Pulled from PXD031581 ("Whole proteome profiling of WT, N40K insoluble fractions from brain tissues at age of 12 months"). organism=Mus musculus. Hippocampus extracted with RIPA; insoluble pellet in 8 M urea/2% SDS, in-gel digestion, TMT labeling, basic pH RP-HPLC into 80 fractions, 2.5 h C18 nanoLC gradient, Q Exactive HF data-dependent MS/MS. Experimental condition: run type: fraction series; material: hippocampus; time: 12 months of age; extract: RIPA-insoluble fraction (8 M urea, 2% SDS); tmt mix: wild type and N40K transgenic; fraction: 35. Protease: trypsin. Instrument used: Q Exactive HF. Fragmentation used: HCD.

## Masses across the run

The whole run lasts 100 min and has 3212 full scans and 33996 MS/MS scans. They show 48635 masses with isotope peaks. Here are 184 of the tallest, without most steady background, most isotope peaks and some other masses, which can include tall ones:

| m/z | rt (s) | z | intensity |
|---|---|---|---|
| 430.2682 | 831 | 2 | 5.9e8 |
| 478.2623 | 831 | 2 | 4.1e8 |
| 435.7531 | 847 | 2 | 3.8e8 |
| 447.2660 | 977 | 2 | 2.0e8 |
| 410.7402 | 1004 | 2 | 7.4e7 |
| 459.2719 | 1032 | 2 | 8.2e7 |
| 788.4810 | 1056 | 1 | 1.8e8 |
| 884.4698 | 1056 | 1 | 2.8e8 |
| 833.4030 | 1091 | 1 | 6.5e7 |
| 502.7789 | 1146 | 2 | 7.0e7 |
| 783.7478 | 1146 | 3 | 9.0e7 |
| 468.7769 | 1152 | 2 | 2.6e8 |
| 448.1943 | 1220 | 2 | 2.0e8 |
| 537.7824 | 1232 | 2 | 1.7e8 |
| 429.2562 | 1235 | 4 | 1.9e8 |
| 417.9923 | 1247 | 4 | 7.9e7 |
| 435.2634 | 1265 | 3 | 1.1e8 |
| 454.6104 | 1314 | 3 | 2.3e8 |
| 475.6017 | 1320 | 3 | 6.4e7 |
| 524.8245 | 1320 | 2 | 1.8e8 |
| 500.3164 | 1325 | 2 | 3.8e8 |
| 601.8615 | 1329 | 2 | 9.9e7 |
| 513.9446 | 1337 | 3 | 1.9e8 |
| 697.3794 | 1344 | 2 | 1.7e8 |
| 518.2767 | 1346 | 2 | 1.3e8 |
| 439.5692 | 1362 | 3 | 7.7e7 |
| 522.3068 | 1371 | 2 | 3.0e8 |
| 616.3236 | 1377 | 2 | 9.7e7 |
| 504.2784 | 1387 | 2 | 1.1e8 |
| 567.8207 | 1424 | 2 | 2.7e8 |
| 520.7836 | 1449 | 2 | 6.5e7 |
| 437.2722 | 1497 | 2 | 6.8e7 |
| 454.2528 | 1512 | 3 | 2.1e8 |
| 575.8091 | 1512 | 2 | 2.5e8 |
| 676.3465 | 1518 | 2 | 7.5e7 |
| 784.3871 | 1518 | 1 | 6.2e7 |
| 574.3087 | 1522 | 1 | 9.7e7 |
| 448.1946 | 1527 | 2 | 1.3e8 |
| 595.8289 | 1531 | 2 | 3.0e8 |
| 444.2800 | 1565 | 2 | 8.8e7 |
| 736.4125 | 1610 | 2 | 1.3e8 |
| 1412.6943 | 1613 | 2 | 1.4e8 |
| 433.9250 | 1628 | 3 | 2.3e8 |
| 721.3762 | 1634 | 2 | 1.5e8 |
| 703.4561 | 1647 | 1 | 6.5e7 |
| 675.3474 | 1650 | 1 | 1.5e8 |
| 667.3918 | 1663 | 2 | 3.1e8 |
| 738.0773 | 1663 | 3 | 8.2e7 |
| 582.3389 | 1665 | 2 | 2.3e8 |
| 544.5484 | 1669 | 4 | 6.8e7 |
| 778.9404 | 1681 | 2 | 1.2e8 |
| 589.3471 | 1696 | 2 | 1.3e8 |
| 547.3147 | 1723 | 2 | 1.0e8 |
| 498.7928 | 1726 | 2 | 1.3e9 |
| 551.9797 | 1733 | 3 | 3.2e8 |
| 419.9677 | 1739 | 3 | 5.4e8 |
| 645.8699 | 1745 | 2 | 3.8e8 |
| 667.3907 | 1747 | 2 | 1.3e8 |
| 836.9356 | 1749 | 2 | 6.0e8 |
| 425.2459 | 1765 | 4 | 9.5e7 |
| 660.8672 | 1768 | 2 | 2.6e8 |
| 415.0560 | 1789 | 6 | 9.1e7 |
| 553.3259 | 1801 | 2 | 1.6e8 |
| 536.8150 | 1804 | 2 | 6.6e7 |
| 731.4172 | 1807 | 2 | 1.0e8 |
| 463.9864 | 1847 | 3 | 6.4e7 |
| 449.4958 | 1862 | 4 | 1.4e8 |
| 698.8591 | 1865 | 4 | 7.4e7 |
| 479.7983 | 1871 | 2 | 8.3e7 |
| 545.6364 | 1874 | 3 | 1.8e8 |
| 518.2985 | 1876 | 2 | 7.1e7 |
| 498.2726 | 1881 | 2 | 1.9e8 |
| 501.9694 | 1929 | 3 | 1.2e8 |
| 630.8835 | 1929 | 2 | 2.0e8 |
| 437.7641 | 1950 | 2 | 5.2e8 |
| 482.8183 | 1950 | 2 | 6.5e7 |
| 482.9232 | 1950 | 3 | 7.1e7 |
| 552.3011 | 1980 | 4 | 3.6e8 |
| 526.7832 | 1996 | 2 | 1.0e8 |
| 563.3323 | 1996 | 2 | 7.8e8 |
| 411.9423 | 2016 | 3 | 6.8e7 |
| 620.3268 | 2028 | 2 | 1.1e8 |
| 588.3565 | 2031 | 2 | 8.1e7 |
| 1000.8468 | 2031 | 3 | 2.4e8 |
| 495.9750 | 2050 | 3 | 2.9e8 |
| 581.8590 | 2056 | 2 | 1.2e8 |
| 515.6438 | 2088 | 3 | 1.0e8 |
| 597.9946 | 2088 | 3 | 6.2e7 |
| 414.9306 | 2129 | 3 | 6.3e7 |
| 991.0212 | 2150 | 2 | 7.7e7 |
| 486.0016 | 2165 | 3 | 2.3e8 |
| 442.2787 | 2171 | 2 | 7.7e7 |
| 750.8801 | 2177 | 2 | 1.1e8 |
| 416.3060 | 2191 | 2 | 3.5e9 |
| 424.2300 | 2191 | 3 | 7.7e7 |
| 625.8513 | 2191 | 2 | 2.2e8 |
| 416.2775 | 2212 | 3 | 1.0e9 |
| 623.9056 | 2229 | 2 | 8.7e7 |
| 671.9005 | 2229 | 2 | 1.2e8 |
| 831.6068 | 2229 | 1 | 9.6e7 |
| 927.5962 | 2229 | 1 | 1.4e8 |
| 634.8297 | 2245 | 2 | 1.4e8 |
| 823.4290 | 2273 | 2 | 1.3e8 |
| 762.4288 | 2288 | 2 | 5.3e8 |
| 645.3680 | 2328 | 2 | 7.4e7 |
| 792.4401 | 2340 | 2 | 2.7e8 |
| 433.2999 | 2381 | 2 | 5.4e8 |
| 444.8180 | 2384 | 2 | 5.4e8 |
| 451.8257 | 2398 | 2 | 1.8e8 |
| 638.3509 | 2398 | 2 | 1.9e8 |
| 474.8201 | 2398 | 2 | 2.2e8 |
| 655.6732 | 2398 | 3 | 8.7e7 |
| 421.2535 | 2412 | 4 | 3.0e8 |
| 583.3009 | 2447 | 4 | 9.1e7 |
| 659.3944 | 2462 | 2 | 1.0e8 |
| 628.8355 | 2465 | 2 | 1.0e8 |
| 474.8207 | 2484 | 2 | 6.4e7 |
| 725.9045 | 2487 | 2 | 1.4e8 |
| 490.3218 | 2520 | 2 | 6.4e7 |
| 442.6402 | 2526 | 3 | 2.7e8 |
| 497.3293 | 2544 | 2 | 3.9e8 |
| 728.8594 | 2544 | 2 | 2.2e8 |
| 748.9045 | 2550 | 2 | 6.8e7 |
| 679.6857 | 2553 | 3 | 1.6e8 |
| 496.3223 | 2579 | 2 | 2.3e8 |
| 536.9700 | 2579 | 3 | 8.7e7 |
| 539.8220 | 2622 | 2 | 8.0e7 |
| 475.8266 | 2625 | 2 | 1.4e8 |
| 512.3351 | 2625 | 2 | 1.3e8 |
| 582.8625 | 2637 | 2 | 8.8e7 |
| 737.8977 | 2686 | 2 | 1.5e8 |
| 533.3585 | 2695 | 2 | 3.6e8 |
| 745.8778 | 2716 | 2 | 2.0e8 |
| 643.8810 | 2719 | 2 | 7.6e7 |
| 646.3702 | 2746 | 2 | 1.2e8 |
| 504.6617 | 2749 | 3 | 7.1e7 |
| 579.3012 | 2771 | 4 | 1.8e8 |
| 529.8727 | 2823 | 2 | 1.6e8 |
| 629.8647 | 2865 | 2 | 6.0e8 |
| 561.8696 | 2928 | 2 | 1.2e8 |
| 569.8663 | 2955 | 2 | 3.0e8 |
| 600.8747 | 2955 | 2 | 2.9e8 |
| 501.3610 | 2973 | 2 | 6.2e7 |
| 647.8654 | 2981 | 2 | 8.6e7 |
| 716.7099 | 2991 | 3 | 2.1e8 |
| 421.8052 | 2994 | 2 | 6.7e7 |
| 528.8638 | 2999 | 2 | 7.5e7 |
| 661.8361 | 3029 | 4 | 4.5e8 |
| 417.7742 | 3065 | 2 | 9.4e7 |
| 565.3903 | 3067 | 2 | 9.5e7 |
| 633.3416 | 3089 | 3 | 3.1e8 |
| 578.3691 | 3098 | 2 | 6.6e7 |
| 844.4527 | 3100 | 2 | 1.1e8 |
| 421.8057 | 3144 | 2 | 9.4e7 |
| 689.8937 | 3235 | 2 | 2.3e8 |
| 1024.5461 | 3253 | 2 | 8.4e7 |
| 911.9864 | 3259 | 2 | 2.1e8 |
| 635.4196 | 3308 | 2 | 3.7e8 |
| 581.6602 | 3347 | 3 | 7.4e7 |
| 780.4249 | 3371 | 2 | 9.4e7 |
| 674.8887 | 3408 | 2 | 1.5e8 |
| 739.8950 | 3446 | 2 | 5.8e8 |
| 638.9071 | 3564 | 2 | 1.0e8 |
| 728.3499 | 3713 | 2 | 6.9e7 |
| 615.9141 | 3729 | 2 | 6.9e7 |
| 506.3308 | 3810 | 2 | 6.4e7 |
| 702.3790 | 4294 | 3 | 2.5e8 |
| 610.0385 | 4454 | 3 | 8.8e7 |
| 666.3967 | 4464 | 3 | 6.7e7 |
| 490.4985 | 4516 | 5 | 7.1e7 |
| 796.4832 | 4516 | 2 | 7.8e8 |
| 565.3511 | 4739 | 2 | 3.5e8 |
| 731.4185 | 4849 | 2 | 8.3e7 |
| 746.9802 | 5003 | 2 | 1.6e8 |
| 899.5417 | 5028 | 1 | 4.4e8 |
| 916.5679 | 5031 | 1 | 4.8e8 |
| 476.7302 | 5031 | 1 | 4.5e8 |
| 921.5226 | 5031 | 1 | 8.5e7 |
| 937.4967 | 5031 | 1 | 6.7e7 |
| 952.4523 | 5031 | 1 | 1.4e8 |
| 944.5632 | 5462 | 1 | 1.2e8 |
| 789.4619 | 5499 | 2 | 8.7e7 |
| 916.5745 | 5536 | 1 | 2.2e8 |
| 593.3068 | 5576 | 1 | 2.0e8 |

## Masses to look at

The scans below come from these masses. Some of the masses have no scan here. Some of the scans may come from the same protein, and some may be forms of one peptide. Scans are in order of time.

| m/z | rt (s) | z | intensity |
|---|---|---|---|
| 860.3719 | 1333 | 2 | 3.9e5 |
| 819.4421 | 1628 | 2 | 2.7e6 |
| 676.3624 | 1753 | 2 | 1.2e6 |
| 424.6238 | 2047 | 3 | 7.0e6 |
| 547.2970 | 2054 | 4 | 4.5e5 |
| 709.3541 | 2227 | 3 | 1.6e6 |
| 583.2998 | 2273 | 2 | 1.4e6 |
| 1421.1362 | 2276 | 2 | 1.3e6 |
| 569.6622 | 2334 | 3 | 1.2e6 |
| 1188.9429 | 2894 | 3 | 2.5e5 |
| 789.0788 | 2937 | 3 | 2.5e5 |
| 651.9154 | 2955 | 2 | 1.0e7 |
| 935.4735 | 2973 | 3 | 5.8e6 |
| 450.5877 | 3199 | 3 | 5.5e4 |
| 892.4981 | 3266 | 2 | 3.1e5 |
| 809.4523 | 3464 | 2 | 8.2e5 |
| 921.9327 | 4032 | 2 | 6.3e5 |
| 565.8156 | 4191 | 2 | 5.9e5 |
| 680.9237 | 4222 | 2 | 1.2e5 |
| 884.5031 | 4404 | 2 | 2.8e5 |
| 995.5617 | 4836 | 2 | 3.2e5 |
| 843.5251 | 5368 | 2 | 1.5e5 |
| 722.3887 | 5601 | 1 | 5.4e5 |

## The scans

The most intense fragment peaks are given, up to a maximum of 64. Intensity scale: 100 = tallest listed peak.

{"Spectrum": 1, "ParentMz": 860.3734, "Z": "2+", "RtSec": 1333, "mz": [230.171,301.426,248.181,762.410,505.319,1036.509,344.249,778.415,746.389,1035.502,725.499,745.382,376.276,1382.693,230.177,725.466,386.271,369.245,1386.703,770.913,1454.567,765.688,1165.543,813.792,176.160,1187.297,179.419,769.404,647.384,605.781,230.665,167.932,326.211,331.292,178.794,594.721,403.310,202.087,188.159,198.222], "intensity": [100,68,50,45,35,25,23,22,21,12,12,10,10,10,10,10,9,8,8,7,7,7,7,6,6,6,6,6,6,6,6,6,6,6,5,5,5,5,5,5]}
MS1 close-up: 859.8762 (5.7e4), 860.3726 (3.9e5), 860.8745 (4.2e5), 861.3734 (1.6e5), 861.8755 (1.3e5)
Assignment: unassigned

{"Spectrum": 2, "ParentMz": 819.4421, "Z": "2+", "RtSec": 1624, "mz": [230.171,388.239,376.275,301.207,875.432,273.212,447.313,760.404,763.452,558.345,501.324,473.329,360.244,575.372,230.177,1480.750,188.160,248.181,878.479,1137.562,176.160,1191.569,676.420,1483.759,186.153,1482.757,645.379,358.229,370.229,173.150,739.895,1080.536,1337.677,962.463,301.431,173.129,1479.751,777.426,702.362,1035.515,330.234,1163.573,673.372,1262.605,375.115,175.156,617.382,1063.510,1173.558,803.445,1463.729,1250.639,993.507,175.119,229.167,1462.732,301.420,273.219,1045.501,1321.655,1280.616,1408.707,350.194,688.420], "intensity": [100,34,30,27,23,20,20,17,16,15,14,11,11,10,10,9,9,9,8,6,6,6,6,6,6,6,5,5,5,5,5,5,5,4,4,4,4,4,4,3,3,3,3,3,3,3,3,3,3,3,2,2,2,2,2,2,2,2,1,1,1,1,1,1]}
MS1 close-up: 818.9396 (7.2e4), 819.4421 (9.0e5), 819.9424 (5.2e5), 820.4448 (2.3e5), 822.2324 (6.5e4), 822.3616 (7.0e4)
Assignment: (+229.16)-ASLGSDDSTQAK(+229.16) - confident
What each peak is: 230.171 [intact tag], 273.212 [a1], 301.207 [b1], 360.244 [a2], 370.229 [b2-H2O], 375.115 [GSDD internal], 376.275 [y1], 388.239 [b2], 447.313 [y2], 473.329 [a3], 501.324 [b3], 558.345 [b4], 575.372 [y3], 617.382 [a5], 645.379 [b5], 676.420 [y4], 760.404 [b6], 763.452 [y5], 875.432 [b7], 878.479 [y6], 962.463 [b8], 993.507 [y7], 1035.515 [a9], 1045.501 [b9-H2O], 1063.510 [b9], 1080.536 [y8], 1137.562 [y9], 1163.573 [a10], 1173.558 [b10-H2O], 1191.569 [b10], 1250.639 [y10], 1262.605 [b11], 1337.677 [y11]

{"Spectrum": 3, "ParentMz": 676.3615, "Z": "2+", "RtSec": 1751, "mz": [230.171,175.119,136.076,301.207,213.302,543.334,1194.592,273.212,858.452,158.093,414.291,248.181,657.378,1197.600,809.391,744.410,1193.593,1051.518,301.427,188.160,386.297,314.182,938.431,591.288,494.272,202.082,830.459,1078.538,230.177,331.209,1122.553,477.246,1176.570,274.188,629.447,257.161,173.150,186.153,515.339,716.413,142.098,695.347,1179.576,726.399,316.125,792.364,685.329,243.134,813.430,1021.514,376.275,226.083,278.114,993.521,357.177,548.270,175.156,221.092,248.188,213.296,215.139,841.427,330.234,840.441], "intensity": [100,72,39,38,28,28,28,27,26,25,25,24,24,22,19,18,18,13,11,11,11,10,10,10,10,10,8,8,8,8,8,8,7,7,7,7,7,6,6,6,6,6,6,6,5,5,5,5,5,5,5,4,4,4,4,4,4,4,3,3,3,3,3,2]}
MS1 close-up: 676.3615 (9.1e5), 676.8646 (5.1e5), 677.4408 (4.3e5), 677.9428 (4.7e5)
Assignment: (+229.16)-ALENSNYGVR - confident
What each peak is: 136.076 [Imm-Y], 158.093 [y1-NH3], 175.119 [y1], 202.082 [NS internal], 215.139 [LE-CO internal], 221.092 [YG internal], 230.171 [intact tag], 243.134 [LE internal], 257.161 [y2-NH3], 273.212 [a1], 274.188 [y2], 278.114 [NY internal], 301.207 [b1], 314.182 [y3-NH3], 316.125 [NSN internal], 331.209 [y3], 357.177 [LEN internal], 386.297 [a2], 414.291 [b2], 477.246 [y4-NH3], 494.272 [y4], 515.339 [a3], 543.334 [b3], 591.288 [y5-NH3], 657.378 [b4], 695.347 [y6], 716.413 [a5], 726.399 [b5-H2O], 744.410 [b5], 792.364 [y7-NH3], 809.391 [y7], 830.459 [a6], 840.441 [b6-H2O], 841.427 [b6-NH3], 858.452 [b6], 938.431 [y8], 993.521 [a7], 1021.514 [b7], 1051.518 [y9], 1078.538 [b8]

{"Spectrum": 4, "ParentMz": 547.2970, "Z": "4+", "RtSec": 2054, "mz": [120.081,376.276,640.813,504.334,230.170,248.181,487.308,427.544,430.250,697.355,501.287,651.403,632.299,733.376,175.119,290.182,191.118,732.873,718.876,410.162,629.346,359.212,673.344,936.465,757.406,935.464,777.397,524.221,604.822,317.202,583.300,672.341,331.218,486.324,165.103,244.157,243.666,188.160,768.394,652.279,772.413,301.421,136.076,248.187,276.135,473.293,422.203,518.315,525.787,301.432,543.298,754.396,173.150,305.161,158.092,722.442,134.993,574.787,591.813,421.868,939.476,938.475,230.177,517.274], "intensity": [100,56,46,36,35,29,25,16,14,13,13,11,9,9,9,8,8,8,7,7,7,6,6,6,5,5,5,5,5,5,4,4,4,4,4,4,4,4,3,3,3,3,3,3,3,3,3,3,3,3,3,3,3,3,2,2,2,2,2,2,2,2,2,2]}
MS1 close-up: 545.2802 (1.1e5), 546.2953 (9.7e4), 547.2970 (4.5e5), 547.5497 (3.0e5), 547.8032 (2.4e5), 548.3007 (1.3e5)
Assignment: (+229.16)-EAAQQHRDDLAAFQK(+229.16) - confident
What each peak is: 120.081 [Imm-F], 230.170 [intact tag], 244.157 [y2-NH3++], 276.135 [FQ internal], 331.218 [a1], 359.212 [b1], 376.276 [y1], 427.544 [b9+++], 430.250 [b2], 473.293 [a3], 486.324 [y2-H2O], 487.308 [y2-NH3], 501.287 [b3], 504.334 [y2], 517.274 [b7-NH3++], 524.221 [HRDD internal], 525.787 [b7++], 574.787 [b8-NH3++], 583.300 [b8++], 629.346 [b4], 632.299 [b9-NH3++], 640.813 [b9++], 651.403 [y3], 697.355 [b10++], 722.442 [y4], 732.873 [b11++], 733.376 [b11++ 13C], 757.406 [b5], 768.394 [b12++]

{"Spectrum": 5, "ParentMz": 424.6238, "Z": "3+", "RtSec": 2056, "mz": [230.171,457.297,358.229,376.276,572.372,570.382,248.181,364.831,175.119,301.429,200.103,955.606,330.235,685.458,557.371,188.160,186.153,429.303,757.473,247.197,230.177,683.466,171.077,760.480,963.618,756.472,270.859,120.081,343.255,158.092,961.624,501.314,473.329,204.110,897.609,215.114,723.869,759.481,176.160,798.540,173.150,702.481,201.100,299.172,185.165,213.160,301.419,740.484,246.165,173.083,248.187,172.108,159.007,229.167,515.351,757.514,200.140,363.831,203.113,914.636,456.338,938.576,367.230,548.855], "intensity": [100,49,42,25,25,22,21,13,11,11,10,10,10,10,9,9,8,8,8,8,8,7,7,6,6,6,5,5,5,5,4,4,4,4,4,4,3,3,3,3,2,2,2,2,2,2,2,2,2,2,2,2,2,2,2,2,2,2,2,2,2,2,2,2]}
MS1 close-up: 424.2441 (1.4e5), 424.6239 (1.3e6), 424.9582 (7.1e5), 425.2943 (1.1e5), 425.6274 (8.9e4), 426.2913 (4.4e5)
Assignment: (+229.16)-QVLLGRK(+229.16) - confident
What each peak is: 230.171 [intact tag], 330.235 [a1], 358.229 [b1], 376.276 [y1], 429.303 [a2], 457.297 [b2], 515.351 [y2-NH3], 570.382 [b3], 572.372 [y3-NH3], 683.466 [b4], 685.458 [y4-NH3], 702.481 [y4], 740.484 [b5], 798.540 [y5-NH3], 897.609 [y6-NH3], 914.636 [y6]

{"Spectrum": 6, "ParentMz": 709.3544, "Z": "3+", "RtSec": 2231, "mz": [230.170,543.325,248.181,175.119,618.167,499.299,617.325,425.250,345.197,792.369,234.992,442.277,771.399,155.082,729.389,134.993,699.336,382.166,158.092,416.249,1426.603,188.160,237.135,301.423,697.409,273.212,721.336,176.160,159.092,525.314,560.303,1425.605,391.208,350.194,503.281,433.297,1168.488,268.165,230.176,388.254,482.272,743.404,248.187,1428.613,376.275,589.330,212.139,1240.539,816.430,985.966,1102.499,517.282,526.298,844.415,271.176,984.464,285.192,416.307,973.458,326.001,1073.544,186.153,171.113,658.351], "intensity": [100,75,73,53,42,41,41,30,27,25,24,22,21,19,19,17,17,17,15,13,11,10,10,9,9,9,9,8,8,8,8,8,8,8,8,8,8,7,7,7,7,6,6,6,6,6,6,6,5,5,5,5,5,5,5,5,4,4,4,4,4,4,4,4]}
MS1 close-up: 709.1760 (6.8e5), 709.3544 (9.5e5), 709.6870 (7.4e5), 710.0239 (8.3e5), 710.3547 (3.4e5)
Assignment: (+229.16)-WSGGPGPREEDADTPGLR - confident
What each peak is: 155.082 [GP internal], 158.092 [y1-NH3], 159.092 [Imm-W], 171.113 [GL internal], 175.119 [y1], 230.170 [intact tag], 268.165 [PGL internal], 271.176 [y2-NH3], 388.254 [a1], 416.249 [b1], 425.250 [y4-NH3], 442.277 [y4], 503.281 [b2], 525.314 [y5-H2O], 526.298 [y5-NH3], 543.325 [y5], 560.303 [b3], 589.330 [a4], 617.325 [b4], 658.351 [y6], 699.336 [b11++], 729.389 [y7], 743.404 [a6], 771.399 [b6], 792.369 [b13++], 844.415 [y8], 973.458 [y9], 1102.499 [y10]

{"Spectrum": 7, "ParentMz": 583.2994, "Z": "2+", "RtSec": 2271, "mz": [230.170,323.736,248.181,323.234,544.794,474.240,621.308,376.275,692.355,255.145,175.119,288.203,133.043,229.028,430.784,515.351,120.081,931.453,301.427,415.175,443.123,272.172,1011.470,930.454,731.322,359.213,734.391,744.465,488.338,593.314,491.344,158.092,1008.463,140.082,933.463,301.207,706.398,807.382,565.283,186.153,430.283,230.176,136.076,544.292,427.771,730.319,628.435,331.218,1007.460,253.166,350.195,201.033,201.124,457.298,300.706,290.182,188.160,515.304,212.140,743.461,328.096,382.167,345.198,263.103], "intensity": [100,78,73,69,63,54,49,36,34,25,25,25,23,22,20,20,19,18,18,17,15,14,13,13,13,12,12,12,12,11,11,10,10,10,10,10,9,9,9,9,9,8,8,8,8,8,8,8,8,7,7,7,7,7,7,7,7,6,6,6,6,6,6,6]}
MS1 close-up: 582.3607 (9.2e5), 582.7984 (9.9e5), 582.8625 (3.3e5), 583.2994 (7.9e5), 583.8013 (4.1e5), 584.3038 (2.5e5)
Assignment: (+229.16)-EDFIC(+57.02)PR - confident
What each peak is: 120.081 [Imm-F], 133.043 [Imm-C(cam)], 158.092 [y1-NH3], 175.119 [y1], 230.170 [intact tag], 255.145 [y2-NH3], 272.172 [y2], 331.218 [a1], 359.213 [b1], 415.175 [y3-NH3], 474.240 [b2], 593.314 [a3], 621.308 [b3], 692.355 [y5], 706.398 [a4], 734.391 [b4], 807.382 [y6]

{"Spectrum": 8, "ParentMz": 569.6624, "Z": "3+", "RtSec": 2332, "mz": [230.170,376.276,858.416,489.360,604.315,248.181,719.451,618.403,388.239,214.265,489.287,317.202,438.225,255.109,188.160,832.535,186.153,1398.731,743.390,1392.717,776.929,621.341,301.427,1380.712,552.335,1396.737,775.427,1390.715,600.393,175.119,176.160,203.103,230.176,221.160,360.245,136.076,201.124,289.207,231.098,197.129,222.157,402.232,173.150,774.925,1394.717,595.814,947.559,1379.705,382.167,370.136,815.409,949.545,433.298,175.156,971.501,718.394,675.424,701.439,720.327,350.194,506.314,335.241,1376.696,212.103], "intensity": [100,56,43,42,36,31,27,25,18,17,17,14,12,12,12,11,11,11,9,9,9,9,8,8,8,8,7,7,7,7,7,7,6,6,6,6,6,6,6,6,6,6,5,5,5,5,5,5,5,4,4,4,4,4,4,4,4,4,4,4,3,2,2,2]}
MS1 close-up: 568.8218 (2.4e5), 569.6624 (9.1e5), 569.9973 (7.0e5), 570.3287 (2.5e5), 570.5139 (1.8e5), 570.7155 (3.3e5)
Assignment: (+229.16)-SATDRDLTELK(+229.16) - confident
What each peak is: 203.103 [TE-CO internal], 230.170 [intact tag], 231.098 [TE internal], 289.207 [a1], 317.202 [b1], 360.245 [a2], 376.276 [y1], 388.239 [b2], 438.225 [b6++], 489.287 [b3], 489.360 [y2], 552.335 [y7++], 600.393 [y3-H2O], 604.315 [b4], 618.403 [y3], 701.439 [y4-H2O], 719.451 [y4], 743.390 [b5-NH3], 832.535 [y5], 858.416 [b6-NH3], 947.559 [y6], 971.501 [b7-NH3]

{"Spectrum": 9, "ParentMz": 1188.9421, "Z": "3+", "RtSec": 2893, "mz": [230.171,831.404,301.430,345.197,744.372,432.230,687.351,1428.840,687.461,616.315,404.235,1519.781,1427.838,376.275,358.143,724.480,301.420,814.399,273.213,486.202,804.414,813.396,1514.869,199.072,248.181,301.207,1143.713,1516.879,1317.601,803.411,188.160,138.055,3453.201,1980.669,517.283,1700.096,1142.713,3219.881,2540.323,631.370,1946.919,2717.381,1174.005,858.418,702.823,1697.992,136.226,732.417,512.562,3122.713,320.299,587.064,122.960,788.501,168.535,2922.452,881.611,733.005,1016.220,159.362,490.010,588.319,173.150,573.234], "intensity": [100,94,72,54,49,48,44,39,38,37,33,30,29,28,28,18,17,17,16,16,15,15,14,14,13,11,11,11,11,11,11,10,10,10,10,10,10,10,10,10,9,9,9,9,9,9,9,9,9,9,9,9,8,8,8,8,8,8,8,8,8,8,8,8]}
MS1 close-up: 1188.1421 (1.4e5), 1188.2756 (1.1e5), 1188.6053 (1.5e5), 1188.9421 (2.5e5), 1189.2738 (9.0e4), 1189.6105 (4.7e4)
Assignment: (+229.16)-DSPSAGSPMEQSESTLSQSPTSPTTRPTLK(+229.16) as its M+2 isotope - fairly confident
What each peak is: 230.171 [intact tag], 345.197 [b1], 358.143 [PME internal], 376.275 [y1], 404.235 [a2], 432.230 [b2], 486.202 [PMEQ internal], 573.234 [PMEQS internal], 588.319 [a4], 616.315 [b4], 687.351 [b5], 687.461 [y4], 744.372 [b6], 803.411 [a7], 804.414 [a7 13C], 813.396 [b7-H2O], 814.399 [b7-H2O 13C], 831.404 [b7], 1142.713 [y8], 1143.713 [y8 13C], 1427.838 [y11], 1428.840 [y11 13C], 1514.869 [y12]

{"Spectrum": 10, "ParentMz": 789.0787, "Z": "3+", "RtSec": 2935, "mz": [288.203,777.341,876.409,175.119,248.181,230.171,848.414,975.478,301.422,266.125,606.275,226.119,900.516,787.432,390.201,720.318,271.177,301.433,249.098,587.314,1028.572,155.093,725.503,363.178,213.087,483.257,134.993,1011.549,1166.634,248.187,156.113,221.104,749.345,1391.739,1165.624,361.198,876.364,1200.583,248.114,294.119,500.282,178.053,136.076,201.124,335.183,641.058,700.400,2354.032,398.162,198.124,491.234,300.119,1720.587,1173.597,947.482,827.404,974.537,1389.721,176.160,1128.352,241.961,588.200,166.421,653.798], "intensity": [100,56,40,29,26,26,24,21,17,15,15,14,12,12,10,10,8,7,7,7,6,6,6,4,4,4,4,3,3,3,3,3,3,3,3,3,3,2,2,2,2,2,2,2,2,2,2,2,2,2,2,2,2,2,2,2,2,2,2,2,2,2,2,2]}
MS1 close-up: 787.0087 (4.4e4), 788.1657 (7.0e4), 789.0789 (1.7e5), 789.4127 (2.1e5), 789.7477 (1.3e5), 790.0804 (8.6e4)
Assignment: (+229.16)-C(+57.02)TDNGVVPQHQLSISPDIR - confident
What each peak is: 175.119 [y1], 198.124 [PQ-CO internal], 201.124 [LS internal], 213.087 [PD internal], 226.119 [PQ internal], 230.171 [intact tag], 266.125 [QH internal], 271.177 [y2-NH3], 288.203 [y2], 300.119 [SPD internal], 363.178 [PQH internal], 390.201 [b1], 483.257 [y4-NH3], 491.234 [PQHQ internal], 500.282 [y4], 587.314 [y5], 606.275 [b3], 700.400 [y6], 720.318 [b4], 749.345 [a5], 777.341 [b5], 787.432 [y7], 848.414 [a6], 876.409 [b6], 900.516 [y8], 947.482 [a7], 975.478 [b7], 1011.549 [y9-NH3], 1028.572 [y9], 1165.624 [y10], 1166.634 [y10 13C], 1200.583 [b9]

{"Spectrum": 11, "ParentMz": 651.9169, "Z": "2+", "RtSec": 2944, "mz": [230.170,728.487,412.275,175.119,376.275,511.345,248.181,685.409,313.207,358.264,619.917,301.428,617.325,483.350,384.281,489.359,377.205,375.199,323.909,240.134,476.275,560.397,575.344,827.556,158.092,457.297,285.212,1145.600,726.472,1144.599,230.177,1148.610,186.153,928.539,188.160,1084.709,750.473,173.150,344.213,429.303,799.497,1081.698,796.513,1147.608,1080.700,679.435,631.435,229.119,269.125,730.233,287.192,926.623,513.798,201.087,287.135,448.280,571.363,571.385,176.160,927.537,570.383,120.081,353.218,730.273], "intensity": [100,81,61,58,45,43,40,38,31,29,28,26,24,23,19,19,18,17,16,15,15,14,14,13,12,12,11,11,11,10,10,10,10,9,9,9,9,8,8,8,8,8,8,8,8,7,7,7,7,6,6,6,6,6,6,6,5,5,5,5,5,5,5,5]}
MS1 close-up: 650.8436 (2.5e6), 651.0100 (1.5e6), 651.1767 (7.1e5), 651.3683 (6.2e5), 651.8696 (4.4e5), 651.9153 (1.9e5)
Assignment: (+229.16)-M(+15.99)VVPAALK(+229.16) - confident
What each peak is: 230.170 [intact tag], 240.134 [PAA internal], 353.218 [PAAL internal], 358.264 [y1-H2O], 376.275 [y1], 377.205 [b1], 412.275 [b2-CH4SO], 448.280 [a2], 476.275 [b2], 489.359 [y2], 511.345 [b3-CH4SO], 560.397 [y3], 575.344 [b3], 619.917 [precursor-CH4SO++], 631.435 [y4], 679.435 [b5-CH4SO], 728.487 [y5], 750.473 [b6-CH4SO], 827.556 [y6], 926.623 [y7]

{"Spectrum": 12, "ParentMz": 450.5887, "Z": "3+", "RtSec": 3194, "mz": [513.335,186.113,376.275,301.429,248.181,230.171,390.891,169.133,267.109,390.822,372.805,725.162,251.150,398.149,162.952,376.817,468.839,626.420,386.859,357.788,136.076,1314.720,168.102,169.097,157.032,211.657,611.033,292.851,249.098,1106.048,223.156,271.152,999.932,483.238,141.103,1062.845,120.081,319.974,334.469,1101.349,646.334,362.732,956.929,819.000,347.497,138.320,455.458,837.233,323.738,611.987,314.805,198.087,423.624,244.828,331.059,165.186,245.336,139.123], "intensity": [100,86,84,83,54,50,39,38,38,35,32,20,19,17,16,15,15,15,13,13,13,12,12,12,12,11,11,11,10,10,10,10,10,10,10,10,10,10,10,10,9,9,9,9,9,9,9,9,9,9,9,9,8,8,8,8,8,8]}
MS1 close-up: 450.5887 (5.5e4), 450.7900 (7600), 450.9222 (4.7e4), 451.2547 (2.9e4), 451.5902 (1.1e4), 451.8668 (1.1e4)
Assignment: no confident match

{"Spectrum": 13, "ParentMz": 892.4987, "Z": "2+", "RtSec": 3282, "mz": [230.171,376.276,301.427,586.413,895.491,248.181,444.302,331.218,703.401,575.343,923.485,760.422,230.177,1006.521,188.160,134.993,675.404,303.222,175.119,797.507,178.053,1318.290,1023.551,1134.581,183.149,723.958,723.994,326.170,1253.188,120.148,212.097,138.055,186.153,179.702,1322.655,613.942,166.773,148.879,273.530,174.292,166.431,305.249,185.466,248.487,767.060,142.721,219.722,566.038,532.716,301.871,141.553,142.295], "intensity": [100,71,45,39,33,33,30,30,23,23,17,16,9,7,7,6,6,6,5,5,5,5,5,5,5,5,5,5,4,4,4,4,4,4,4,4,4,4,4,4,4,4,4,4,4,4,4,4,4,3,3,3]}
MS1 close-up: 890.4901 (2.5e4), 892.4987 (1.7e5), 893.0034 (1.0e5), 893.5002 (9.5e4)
Assignment: (+229.16)-TLMQGYM(+15.99)QPLK(+229.16) - confident
What each peak is: 230.171 [intact tag], 303.222 [a1], 331.218 [b1], 376.276 [y1], 444.302 [b2], 575.343 [b3], 586.413 [y3], 675.404 [a4], 703.401 [b4], 760.422 [b5], 797.507 [y5-CH4SO], 895.491 [a6], 923.485 [b6], 1006.521 [b7-CH4SO], 1134.581 [b8-CH4SO]

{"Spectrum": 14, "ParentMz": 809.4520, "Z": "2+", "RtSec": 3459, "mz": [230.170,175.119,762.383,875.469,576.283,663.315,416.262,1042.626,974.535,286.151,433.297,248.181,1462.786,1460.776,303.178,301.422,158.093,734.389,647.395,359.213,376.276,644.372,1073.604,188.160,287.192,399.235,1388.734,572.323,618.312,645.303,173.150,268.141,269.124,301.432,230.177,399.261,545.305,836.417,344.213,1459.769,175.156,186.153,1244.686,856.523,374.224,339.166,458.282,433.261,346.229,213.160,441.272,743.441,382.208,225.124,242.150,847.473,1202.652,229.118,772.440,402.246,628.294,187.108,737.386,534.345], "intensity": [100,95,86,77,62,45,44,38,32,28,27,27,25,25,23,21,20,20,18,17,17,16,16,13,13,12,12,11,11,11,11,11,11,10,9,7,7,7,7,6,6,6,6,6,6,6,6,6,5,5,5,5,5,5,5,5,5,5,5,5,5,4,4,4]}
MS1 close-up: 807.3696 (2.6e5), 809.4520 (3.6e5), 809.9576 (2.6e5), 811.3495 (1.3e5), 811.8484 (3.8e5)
Assignment: (+229.16)-GSSDSVLVVELQR - confident
What each peak is: 158.093 [y1-NH3], 175.119 [y1], 187.108 [SV internal], 213.160 [VL internal], 229.118 [VE internal], 230.170 [intact tag], 242.150 [LQ internal], 286.151 [y2-NH3], 287.192 [b1], 303.178 [y2], 346.229 [a2], 374.224 [b2], 399.235 [y3-NH3], 399.261 [SVLV internal], 416.262 [y3], 433.261 [a3], 441.272 [LVVE internal], 545.305 [y4], 576.283 [b4], 644.372 [y5], 645.303 [b5-H2O], 663.315 [b5], 734.389 [a6], 743.441 [y6], 762.383 [b6], 847.473 [a7], 856.523 [y7], 875.469 [b7], 974.535 [b8], 1042.626 [y9], 1073.604 [b9], 1202.652 [b10], 1244.686 [y11]

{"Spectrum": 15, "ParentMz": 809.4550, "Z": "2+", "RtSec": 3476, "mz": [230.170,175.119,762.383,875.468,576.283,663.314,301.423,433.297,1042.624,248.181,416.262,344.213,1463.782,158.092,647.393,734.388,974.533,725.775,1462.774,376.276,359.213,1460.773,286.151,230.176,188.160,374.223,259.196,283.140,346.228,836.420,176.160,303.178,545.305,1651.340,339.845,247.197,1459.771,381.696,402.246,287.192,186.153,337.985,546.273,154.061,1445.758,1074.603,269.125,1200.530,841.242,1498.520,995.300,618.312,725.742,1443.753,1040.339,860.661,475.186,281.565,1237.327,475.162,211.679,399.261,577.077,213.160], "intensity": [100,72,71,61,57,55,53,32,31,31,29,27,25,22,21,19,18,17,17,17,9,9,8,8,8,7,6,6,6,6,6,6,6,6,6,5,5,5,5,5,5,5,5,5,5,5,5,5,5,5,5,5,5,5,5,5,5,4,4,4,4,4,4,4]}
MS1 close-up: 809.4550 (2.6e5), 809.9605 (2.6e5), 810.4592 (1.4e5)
Same precursor as scan 14 and at about the same time. The peaks in common include scan 14's b6, b7, b8, y1, y2, y3, y4 and y9.
Assignment: (+229.16)-GSSDSVLVVELQR - confident
What each peak is: 158.092 [y1-NH3], 175.119 [y1], 213.160 [VL internal], 230.170 [intact tag], 259.196 [a1], 286.151 [y2-NH3], 287.192 [b1], 303.178 [y2], 346.228 [a2], 374.223 [b2], 399.261 [SVLV internal], 416.262 [y3], 545.305 [y4], 576.283 [b4], 663.314 [b5], 734.388 [a6], 762.383 [b6], 875.468 [b7], 974.533 [b8], 1042.624 [y9]

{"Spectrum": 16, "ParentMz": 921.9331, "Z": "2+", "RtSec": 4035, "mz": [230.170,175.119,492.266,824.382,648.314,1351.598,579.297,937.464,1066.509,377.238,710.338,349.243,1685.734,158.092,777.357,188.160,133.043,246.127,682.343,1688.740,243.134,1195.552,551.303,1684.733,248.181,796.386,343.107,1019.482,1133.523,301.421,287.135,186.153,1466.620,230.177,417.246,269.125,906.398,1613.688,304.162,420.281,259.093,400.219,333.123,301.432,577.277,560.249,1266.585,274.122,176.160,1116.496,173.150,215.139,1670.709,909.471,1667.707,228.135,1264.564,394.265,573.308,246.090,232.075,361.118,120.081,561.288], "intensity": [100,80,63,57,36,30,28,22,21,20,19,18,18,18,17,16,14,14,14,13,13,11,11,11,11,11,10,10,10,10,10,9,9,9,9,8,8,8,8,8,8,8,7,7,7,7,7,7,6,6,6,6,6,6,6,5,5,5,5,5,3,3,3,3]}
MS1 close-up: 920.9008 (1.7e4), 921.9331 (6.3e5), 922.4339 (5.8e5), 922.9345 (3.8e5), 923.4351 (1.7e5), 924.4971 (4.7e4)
Assignment: (+229.16)-FDSMNLEEAC(+57.02)LER - confident
What each peak is: 120.081 [Imm-F], 133.043 [Imm-C(cam)], 158.092 [y1-NH3], 175.119 [y1], 215.139 [LE-CO internal], 228.135 [NL internal], 230.170 [intact tag], 232.075 [AC(+57.02) internal], 243.134 [LE internal], 246.090 [MN internal], 246.127 [C(+57.02)L-CO internal], 259.093 [EE internal], 274.122 [C(+57.02)L internal], 287.135 [y2-NH3], 304.162 [y2], 333.123 [SMN internal], 343.107 [EAC(+57.02)-H2O internal], 349.243 [a1], 361.118 [EAC(+57.02) internal], 377.238 [b1], 400.219 [y3-NH3], 417.246 [y3], 492.266 [b2], 551.303 [a3], 560.249 [y4-NH3], 561.288 [b3-H2O], 577.277 [y4], 579.297 [b3], 648.314 [y5], 682.343 [a4], 710.338 [b4], 777.357 [y6], 796.386 [a5], 824.382 [b5], 906.398 [y7], 909.471 [a6], 937.464 [b6], 1019.482 [y8], 1066.509 [b7], 1116.496 [y9-NH3], 1133.523 [y9], 1195.552 [b8], 1264.564 [y10], 1266.585 [b9], 1351.598 [y11], 1466.620 [y12]

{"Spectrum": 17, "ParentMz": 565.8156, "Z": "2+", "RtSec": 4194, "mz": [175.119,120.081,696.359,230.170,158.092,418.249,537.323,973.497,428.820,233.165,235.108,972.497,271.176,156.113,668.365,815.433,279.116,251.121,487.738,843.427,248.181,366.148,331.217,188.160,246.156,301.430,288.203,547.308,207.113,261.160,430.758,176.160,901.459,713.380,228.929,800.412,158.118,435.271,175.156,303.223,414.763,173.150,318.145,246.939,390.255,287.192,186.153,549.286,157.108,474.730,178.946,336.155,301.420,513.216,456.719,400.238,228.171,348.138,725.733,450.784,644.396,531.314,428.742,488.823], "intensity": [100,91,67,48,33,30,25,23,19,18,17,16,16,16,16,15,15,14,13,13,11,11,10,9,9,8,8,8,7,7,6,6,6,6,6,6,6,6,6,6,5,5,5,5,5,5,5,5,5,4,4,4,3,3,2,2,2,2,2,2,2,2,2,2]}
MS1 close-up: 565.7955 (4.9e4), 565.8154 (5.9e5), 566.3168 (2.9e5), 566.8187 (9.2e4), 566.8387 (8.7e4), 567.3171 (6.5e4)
Assignment: (+229.16)-TSFMFLR - fairly confident
What each peak is: 120.081 [Imm-F], 157.108 [y1-H2O], 158.092 [y1-NH3], 175.119 [y1], 207.113 [SF-CO internal], 230.170 [intact tag], 233.165 [FL-CO internal], 235.108 [SF internal], 251.121 [FM-CO internal], 261.160 [FL internal], 271.176 [y2-NH3], 279.116 [FM internal], 288.203 [y2], 303.223 [a1], 331.217 [b1], 348.138 [SFM-H2O internal], 366.148 [SFM internal], 390.255 [a2], 400.238 [b2-H2O], 418.249 [b2], 435.271 [y3], 513.216 [SFMF internal], 537.323 [a3], 547.308 [b3-H2O], 549.286 [y4-NH3], 668.365 [a4], 696.359 [b4], 713.380 [y5], 800.412 [y6], 815.433 [a5], 843.427 [b5]

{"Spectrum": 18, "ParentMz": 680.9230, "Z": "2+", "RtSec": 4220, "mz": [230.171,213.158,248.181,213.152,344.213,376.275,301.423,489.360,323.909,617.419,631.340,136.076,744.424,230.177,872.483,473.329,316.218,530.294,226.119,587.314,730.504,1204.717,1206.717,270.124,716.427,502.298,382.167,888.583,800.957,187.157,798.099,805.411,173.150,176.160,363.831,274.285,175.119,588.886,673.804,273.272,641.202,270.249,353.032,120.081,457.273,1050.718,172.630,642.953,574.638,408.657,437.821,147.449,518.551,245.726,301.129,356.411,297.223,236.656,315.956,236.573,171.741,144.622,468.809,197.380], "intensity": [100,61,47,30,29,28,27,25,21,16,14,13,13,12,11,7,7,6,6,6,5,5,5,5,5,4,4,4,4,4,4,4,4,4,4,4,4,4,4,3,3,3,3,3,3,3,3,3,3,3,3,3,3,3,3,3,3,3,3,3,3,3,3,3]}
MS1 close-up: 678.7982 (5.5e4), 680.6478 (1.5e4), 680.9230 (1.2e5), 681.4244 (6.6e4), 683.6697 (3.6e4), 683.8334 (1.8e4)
Assignment: (+229.16)-NWTLQLK(+229.16) - leaning
What each peak is: 230.171 [intact tag], 316.218 [a1], 344.213 [b1], 376.275 [y1], 489.360 [y2], 502.298 [a2], 530.294 [b2], 617.419 [y3], 631.340 [b3], 716.427 [a4], 730.504 [y4], 744.424 [b4], 872.483 [b5]

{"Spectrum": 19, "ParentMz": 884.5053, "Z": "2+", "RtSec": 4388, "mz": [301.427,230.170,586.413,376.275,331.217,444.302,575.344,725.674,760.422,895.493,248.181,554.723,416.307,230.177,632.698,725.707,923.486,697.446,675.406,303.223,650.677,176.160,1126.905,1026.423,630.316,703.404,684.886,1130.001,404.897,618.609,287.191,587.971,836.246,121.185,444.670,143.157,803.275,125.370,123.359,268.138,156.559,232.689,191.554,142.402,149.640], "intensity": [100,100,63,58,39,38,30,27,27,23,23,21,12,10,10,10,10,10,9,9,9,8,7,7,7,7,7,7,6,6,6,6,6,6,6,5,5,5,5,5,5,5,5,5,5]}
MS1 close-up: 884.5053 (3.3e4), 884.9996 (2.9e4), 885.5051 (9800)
Against scan 13, this peptide measures about 15.99 Da lighter. Recurring here: scan 13's b1, b2, b3, b4, b5, b6, y1 and y3.
Assignment: (+229.16)-TLMQGYMQPLK(+229.16) - fairly confident
What each peak is: 230.170 [intact tag], 303.223 [a1], 331.217 [b1], 376.275 [y1], 416.307 [a2], 444.302 [b2], 575.344 [b3], 586.413 [y3], 675.406 [a4], 697.446 [y4-NH3], 703.404 [b4], 760.422 [b5], 895.493 [a6], 923.486 [b6]

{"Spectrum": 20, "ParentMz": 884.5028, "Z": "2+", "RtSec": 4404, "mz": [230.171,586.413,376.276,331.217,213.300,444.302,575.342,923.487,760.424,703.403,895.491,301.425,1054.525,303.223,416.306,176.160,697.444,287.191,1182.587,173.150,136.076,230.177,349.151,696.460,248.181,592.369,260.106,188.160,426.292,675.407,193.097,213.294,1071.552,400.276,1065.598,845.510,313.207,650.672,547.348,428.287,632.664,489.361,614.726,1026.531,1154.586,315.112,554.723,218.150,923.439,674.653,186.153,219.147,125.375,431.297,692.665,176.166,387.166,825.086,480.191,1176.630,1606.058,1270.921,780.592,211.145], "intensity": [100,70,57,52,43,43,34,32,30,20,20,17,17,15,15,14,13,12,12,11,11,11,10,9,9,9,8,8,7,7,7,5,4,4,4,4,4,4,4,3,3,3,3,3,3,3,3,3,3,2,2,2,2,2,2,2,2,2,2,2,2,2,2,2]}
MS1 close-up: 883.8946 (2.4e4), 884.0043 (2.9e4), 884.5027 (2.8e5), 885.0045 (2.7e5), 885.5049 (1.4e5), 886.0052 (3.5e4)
The same precursor as scan 19 and at about the same time. The peaks in common include scan 19's b1, b2, b3, b4, b5, b6, y1 and y3.
Assignment: (+229.16)-TLMQGYMQPLK(+229.16) - confident
What each peak is: 136.076 [Imm-Y], 211.145 [PL internal], 230.171 [intact tag], 260.106 [MQ internal], 303.223 [a1], 331.217 [b1], 349.151 [QGY internal], 376.276 [y1], 416.306 [a2], 426.292 [b2-H2O], 444.302 [b2], 480.191 [MQGY internal], 489.361 [y2], 547.348 [a3], 575.342 [b3], 586.413 [y3], 675.407 [a4], 696.460 [y4-H2O], 697.444 [y4-NH3], 703.403 [b4], 760.424 [b5], 845.510 [y5], 895.491 [a6], 923.487 [b6], 1026.531 [a7], 1054.525 [b7], 1065.598 [y7], 1154.586 [a8], 1176.630 [y8-NH3], 1182.587 [b8]

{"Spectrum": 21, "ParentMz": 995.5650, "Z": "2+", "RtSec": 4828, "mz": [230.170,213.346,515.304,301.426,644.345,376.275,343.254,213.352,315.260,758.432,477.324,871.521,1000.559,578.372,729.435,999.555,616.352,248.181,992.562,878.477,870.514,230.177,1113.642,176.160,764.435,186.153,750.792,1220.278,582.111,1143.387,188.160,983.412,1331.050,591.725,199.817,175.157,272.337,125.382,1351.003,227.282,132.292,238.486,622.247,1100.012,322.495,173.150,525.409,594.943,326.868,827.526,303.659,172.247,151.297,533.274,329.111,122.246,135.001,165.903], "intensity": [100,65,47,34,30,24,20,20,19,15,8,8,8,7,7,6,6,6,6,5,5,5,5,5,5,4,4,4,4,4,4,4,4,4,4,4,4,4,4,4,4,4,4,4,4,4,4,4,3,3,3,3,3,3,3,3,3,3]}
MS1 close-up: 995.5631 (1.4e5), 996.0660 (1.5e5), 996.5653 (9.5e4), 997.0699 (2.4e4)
Assignment: (+229.16)-IGDEILEINGETTK(+229.16) - confident
What each peak is: 230.170 [intact tag], 315.260 [a1], 343.254 [b1], 376.275 [y1], 477.324 [y2], 515.304 [b3], 578.372 [y3], 616.352 [a4], 644.345 [b4], 764.435 [y5], 870.514 [b6], 878.477 [y6], 999.555 [b7]

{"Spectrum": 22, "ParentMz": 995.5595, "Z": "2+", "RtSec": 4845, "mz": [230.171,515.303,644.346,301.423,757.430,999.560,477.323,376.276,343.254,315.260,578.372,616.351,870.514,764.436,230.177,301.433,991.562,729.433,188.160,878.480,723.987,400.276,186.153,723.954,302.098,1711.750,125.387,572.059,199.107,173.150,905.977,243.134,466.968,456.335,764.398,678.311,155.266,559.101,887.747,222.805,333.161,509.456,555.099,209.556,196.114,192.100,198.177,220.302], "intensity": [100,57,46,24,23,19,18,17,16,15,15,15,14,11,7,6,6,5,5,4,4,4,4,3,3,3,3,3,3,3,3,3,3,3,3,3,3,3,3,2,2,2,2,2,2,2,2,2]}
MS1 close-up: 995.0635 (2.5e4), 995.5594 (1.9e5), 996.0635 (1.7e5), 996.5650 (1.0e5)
Same precursor as scan 21 and at about the same time. The peaks in common include scan 21's b4, b6, b7, y1, y2, y3, y5 and y6.
Assignment: (+229.16)-IGDEILEINGETTK(+229.16) - confident
What each peak is: 230.171 [intact tag], 243.134 [EI internal], 302.098 [GDE internal], 315.260 [a1], 343.254 [b1], 376.276 [y1], 400.276 [b2], 477.323 [y2], 515.303 [b3], 578.372 [y3], 616.351 [a4], 644.346 [b4], 729.433 [a5], 757.430 [b5], 764.436 [y5], 870.514 [b6], 878.480 [y6], 991.562 [y7], 999.560 [b7]

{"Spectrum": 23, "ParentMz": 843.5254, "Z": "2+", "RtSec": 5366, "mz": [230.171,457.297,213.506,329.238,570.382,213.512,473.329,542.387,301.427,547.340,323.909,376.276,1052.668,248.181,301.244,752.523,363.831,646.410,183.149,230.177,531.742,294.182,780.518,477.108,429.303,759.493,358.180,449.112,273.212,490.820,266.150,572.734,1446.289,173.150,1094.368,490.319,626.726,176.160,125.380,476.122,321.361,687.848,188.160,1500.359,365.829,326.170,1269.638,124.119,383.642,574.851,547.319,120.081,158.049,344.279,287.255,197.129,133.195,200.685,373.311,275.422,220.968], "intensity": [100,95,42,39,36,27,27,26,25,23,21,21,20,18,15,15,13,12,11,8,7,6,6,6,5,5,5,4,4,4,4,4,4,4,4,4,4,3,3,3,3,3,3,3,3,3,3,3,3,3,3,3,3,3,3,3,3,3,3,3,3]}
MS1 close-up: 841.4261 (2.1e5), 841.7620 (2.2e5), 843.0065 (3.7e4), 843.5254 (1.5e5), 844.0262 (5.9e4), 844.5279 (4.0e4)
Assignment: (+229.16)-VQIPIM(+15.99)LVGNK(+229.16) - confident
What each peak is: 230.171 [intact tag], 301.244 [a1], 329.238 [b1], 358.180 [PIM(+15.99) internal], 376.276 [y1], 429.303 [a2], 457.297 [b2], 490.319 [y2], 542.387 [a3], 547.340 [y3], 570.382 [b3], 646.410 [y4], 752.523 [a5], 759.493 [y5], 780.518 [b5], 1052.668 [y8-CH4SO]

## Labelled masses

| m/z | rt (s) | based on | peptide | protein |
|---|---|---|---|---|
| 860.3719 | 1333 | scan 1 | unassigned | - |
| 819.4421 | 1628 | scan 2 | (+229.16)-ASLGSDDSTQAK(+229.16) | Adcy9 |
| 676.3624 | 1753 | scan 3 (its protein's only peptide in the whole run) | (+229.16)-ALENSNYGVR | Heatr5b (rests on one peptide) |
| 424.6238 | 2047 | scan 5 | (+229.16)-QVLLGRK(+229.16) | Rpl13a |
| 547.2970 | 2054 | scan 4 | (+229.16)-EAAQQHRDDLAAFQK(+229.16) | Cep250 |
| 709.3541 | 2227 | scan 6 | (+229.16)-WSGGPGPREEDADTPGLR | Arhgef17 |
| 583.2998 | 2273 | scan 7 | (+229.16)-EDFIC(+57.02)PR | Sanbr |
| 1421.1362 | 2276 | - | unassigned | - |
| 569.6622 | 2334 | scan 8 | (+229.16)-SATDRDLTELK(+229.16) | Cep250 |
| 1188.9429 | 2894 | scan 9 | (+229.16)-DSPSAGSPMEQSESTLSQSPTSPTTRPTLK(+229.16) as its M+2 isotope | Arhgef17 |
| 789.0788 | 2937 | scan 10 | (+229.16)-C(+57.02)TDNGVVPQHQLSISPDIR | Adcy9 |
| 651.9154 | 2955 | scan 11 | (+229.16)-M(+15.99)VVPAALK(+229.16) | Rpl13a |
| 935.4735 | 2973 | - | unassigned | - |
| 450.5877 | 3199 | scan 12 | unassigned | - |
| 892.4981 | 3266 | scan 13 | (+229.16)-TLMQGYM(+15.99)QPLK(+229.16) | Arhgef17 |
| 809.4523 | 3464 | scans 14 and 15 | (+229.16)-GSSDSVLVVELQR | Cep250 |
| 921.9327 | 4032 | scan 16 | (+229.16)-FDSMNLEEAC(+57.02)LER | Adcy9 |
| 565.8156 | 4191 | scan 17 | (+229.16)-TSFMFLR | Pdk1 |
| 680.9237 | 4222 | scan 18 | (+229.16)-NWTLQLK(+229.16) (uncertain) | Sanbr, if the peptide is right |
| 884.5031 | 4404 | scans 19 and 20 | (+229.16)-TLMQGYMQPLK(+229.16) | Arhgef17 |
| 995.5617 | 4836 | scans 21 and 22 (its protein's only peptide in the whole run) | (+229.16)-IGDEILEINGETTK(+229.16) | Magi1 (rests on one peptide) |
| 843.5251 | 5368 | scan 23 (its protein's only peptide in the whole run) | (+229.16)-VQIPIM(+15.99)LVGNK(+229.16) | Rheb (rests on one peptide) |
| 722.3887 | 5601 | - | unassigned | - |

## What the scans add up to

- Scans 2, 10 and 16: 3 peptides of Adenylate cyclase type 9 (Adcy9, P51830). These scans cover residues 95-107, 1245-1263 and 1291-1302 of its 1353 residues.
- Scans 4, 8, 14 and 15: 3 peptides of Centrosome-associated protein CEP250 (Cep250, Q60952). These scans cover residues 195-205, 983-997 and 2314-2326 of its 2414 residues.
- Scans 5 and 11: 2 peptides of Large ribosomal subunit protein uL13 (Rpl13a, P19253). These scans cover residues 26-32 and 118-125 of its 203 residues.
- Scans 6, 9, 13, 19 and 20: 3 peptides of Rho guanine nucleotide exchange factor 17 (Arhgef17, Q80U35). These scans cover residues 22-39, 498-527 and 1080-1090 of its 2057 residues.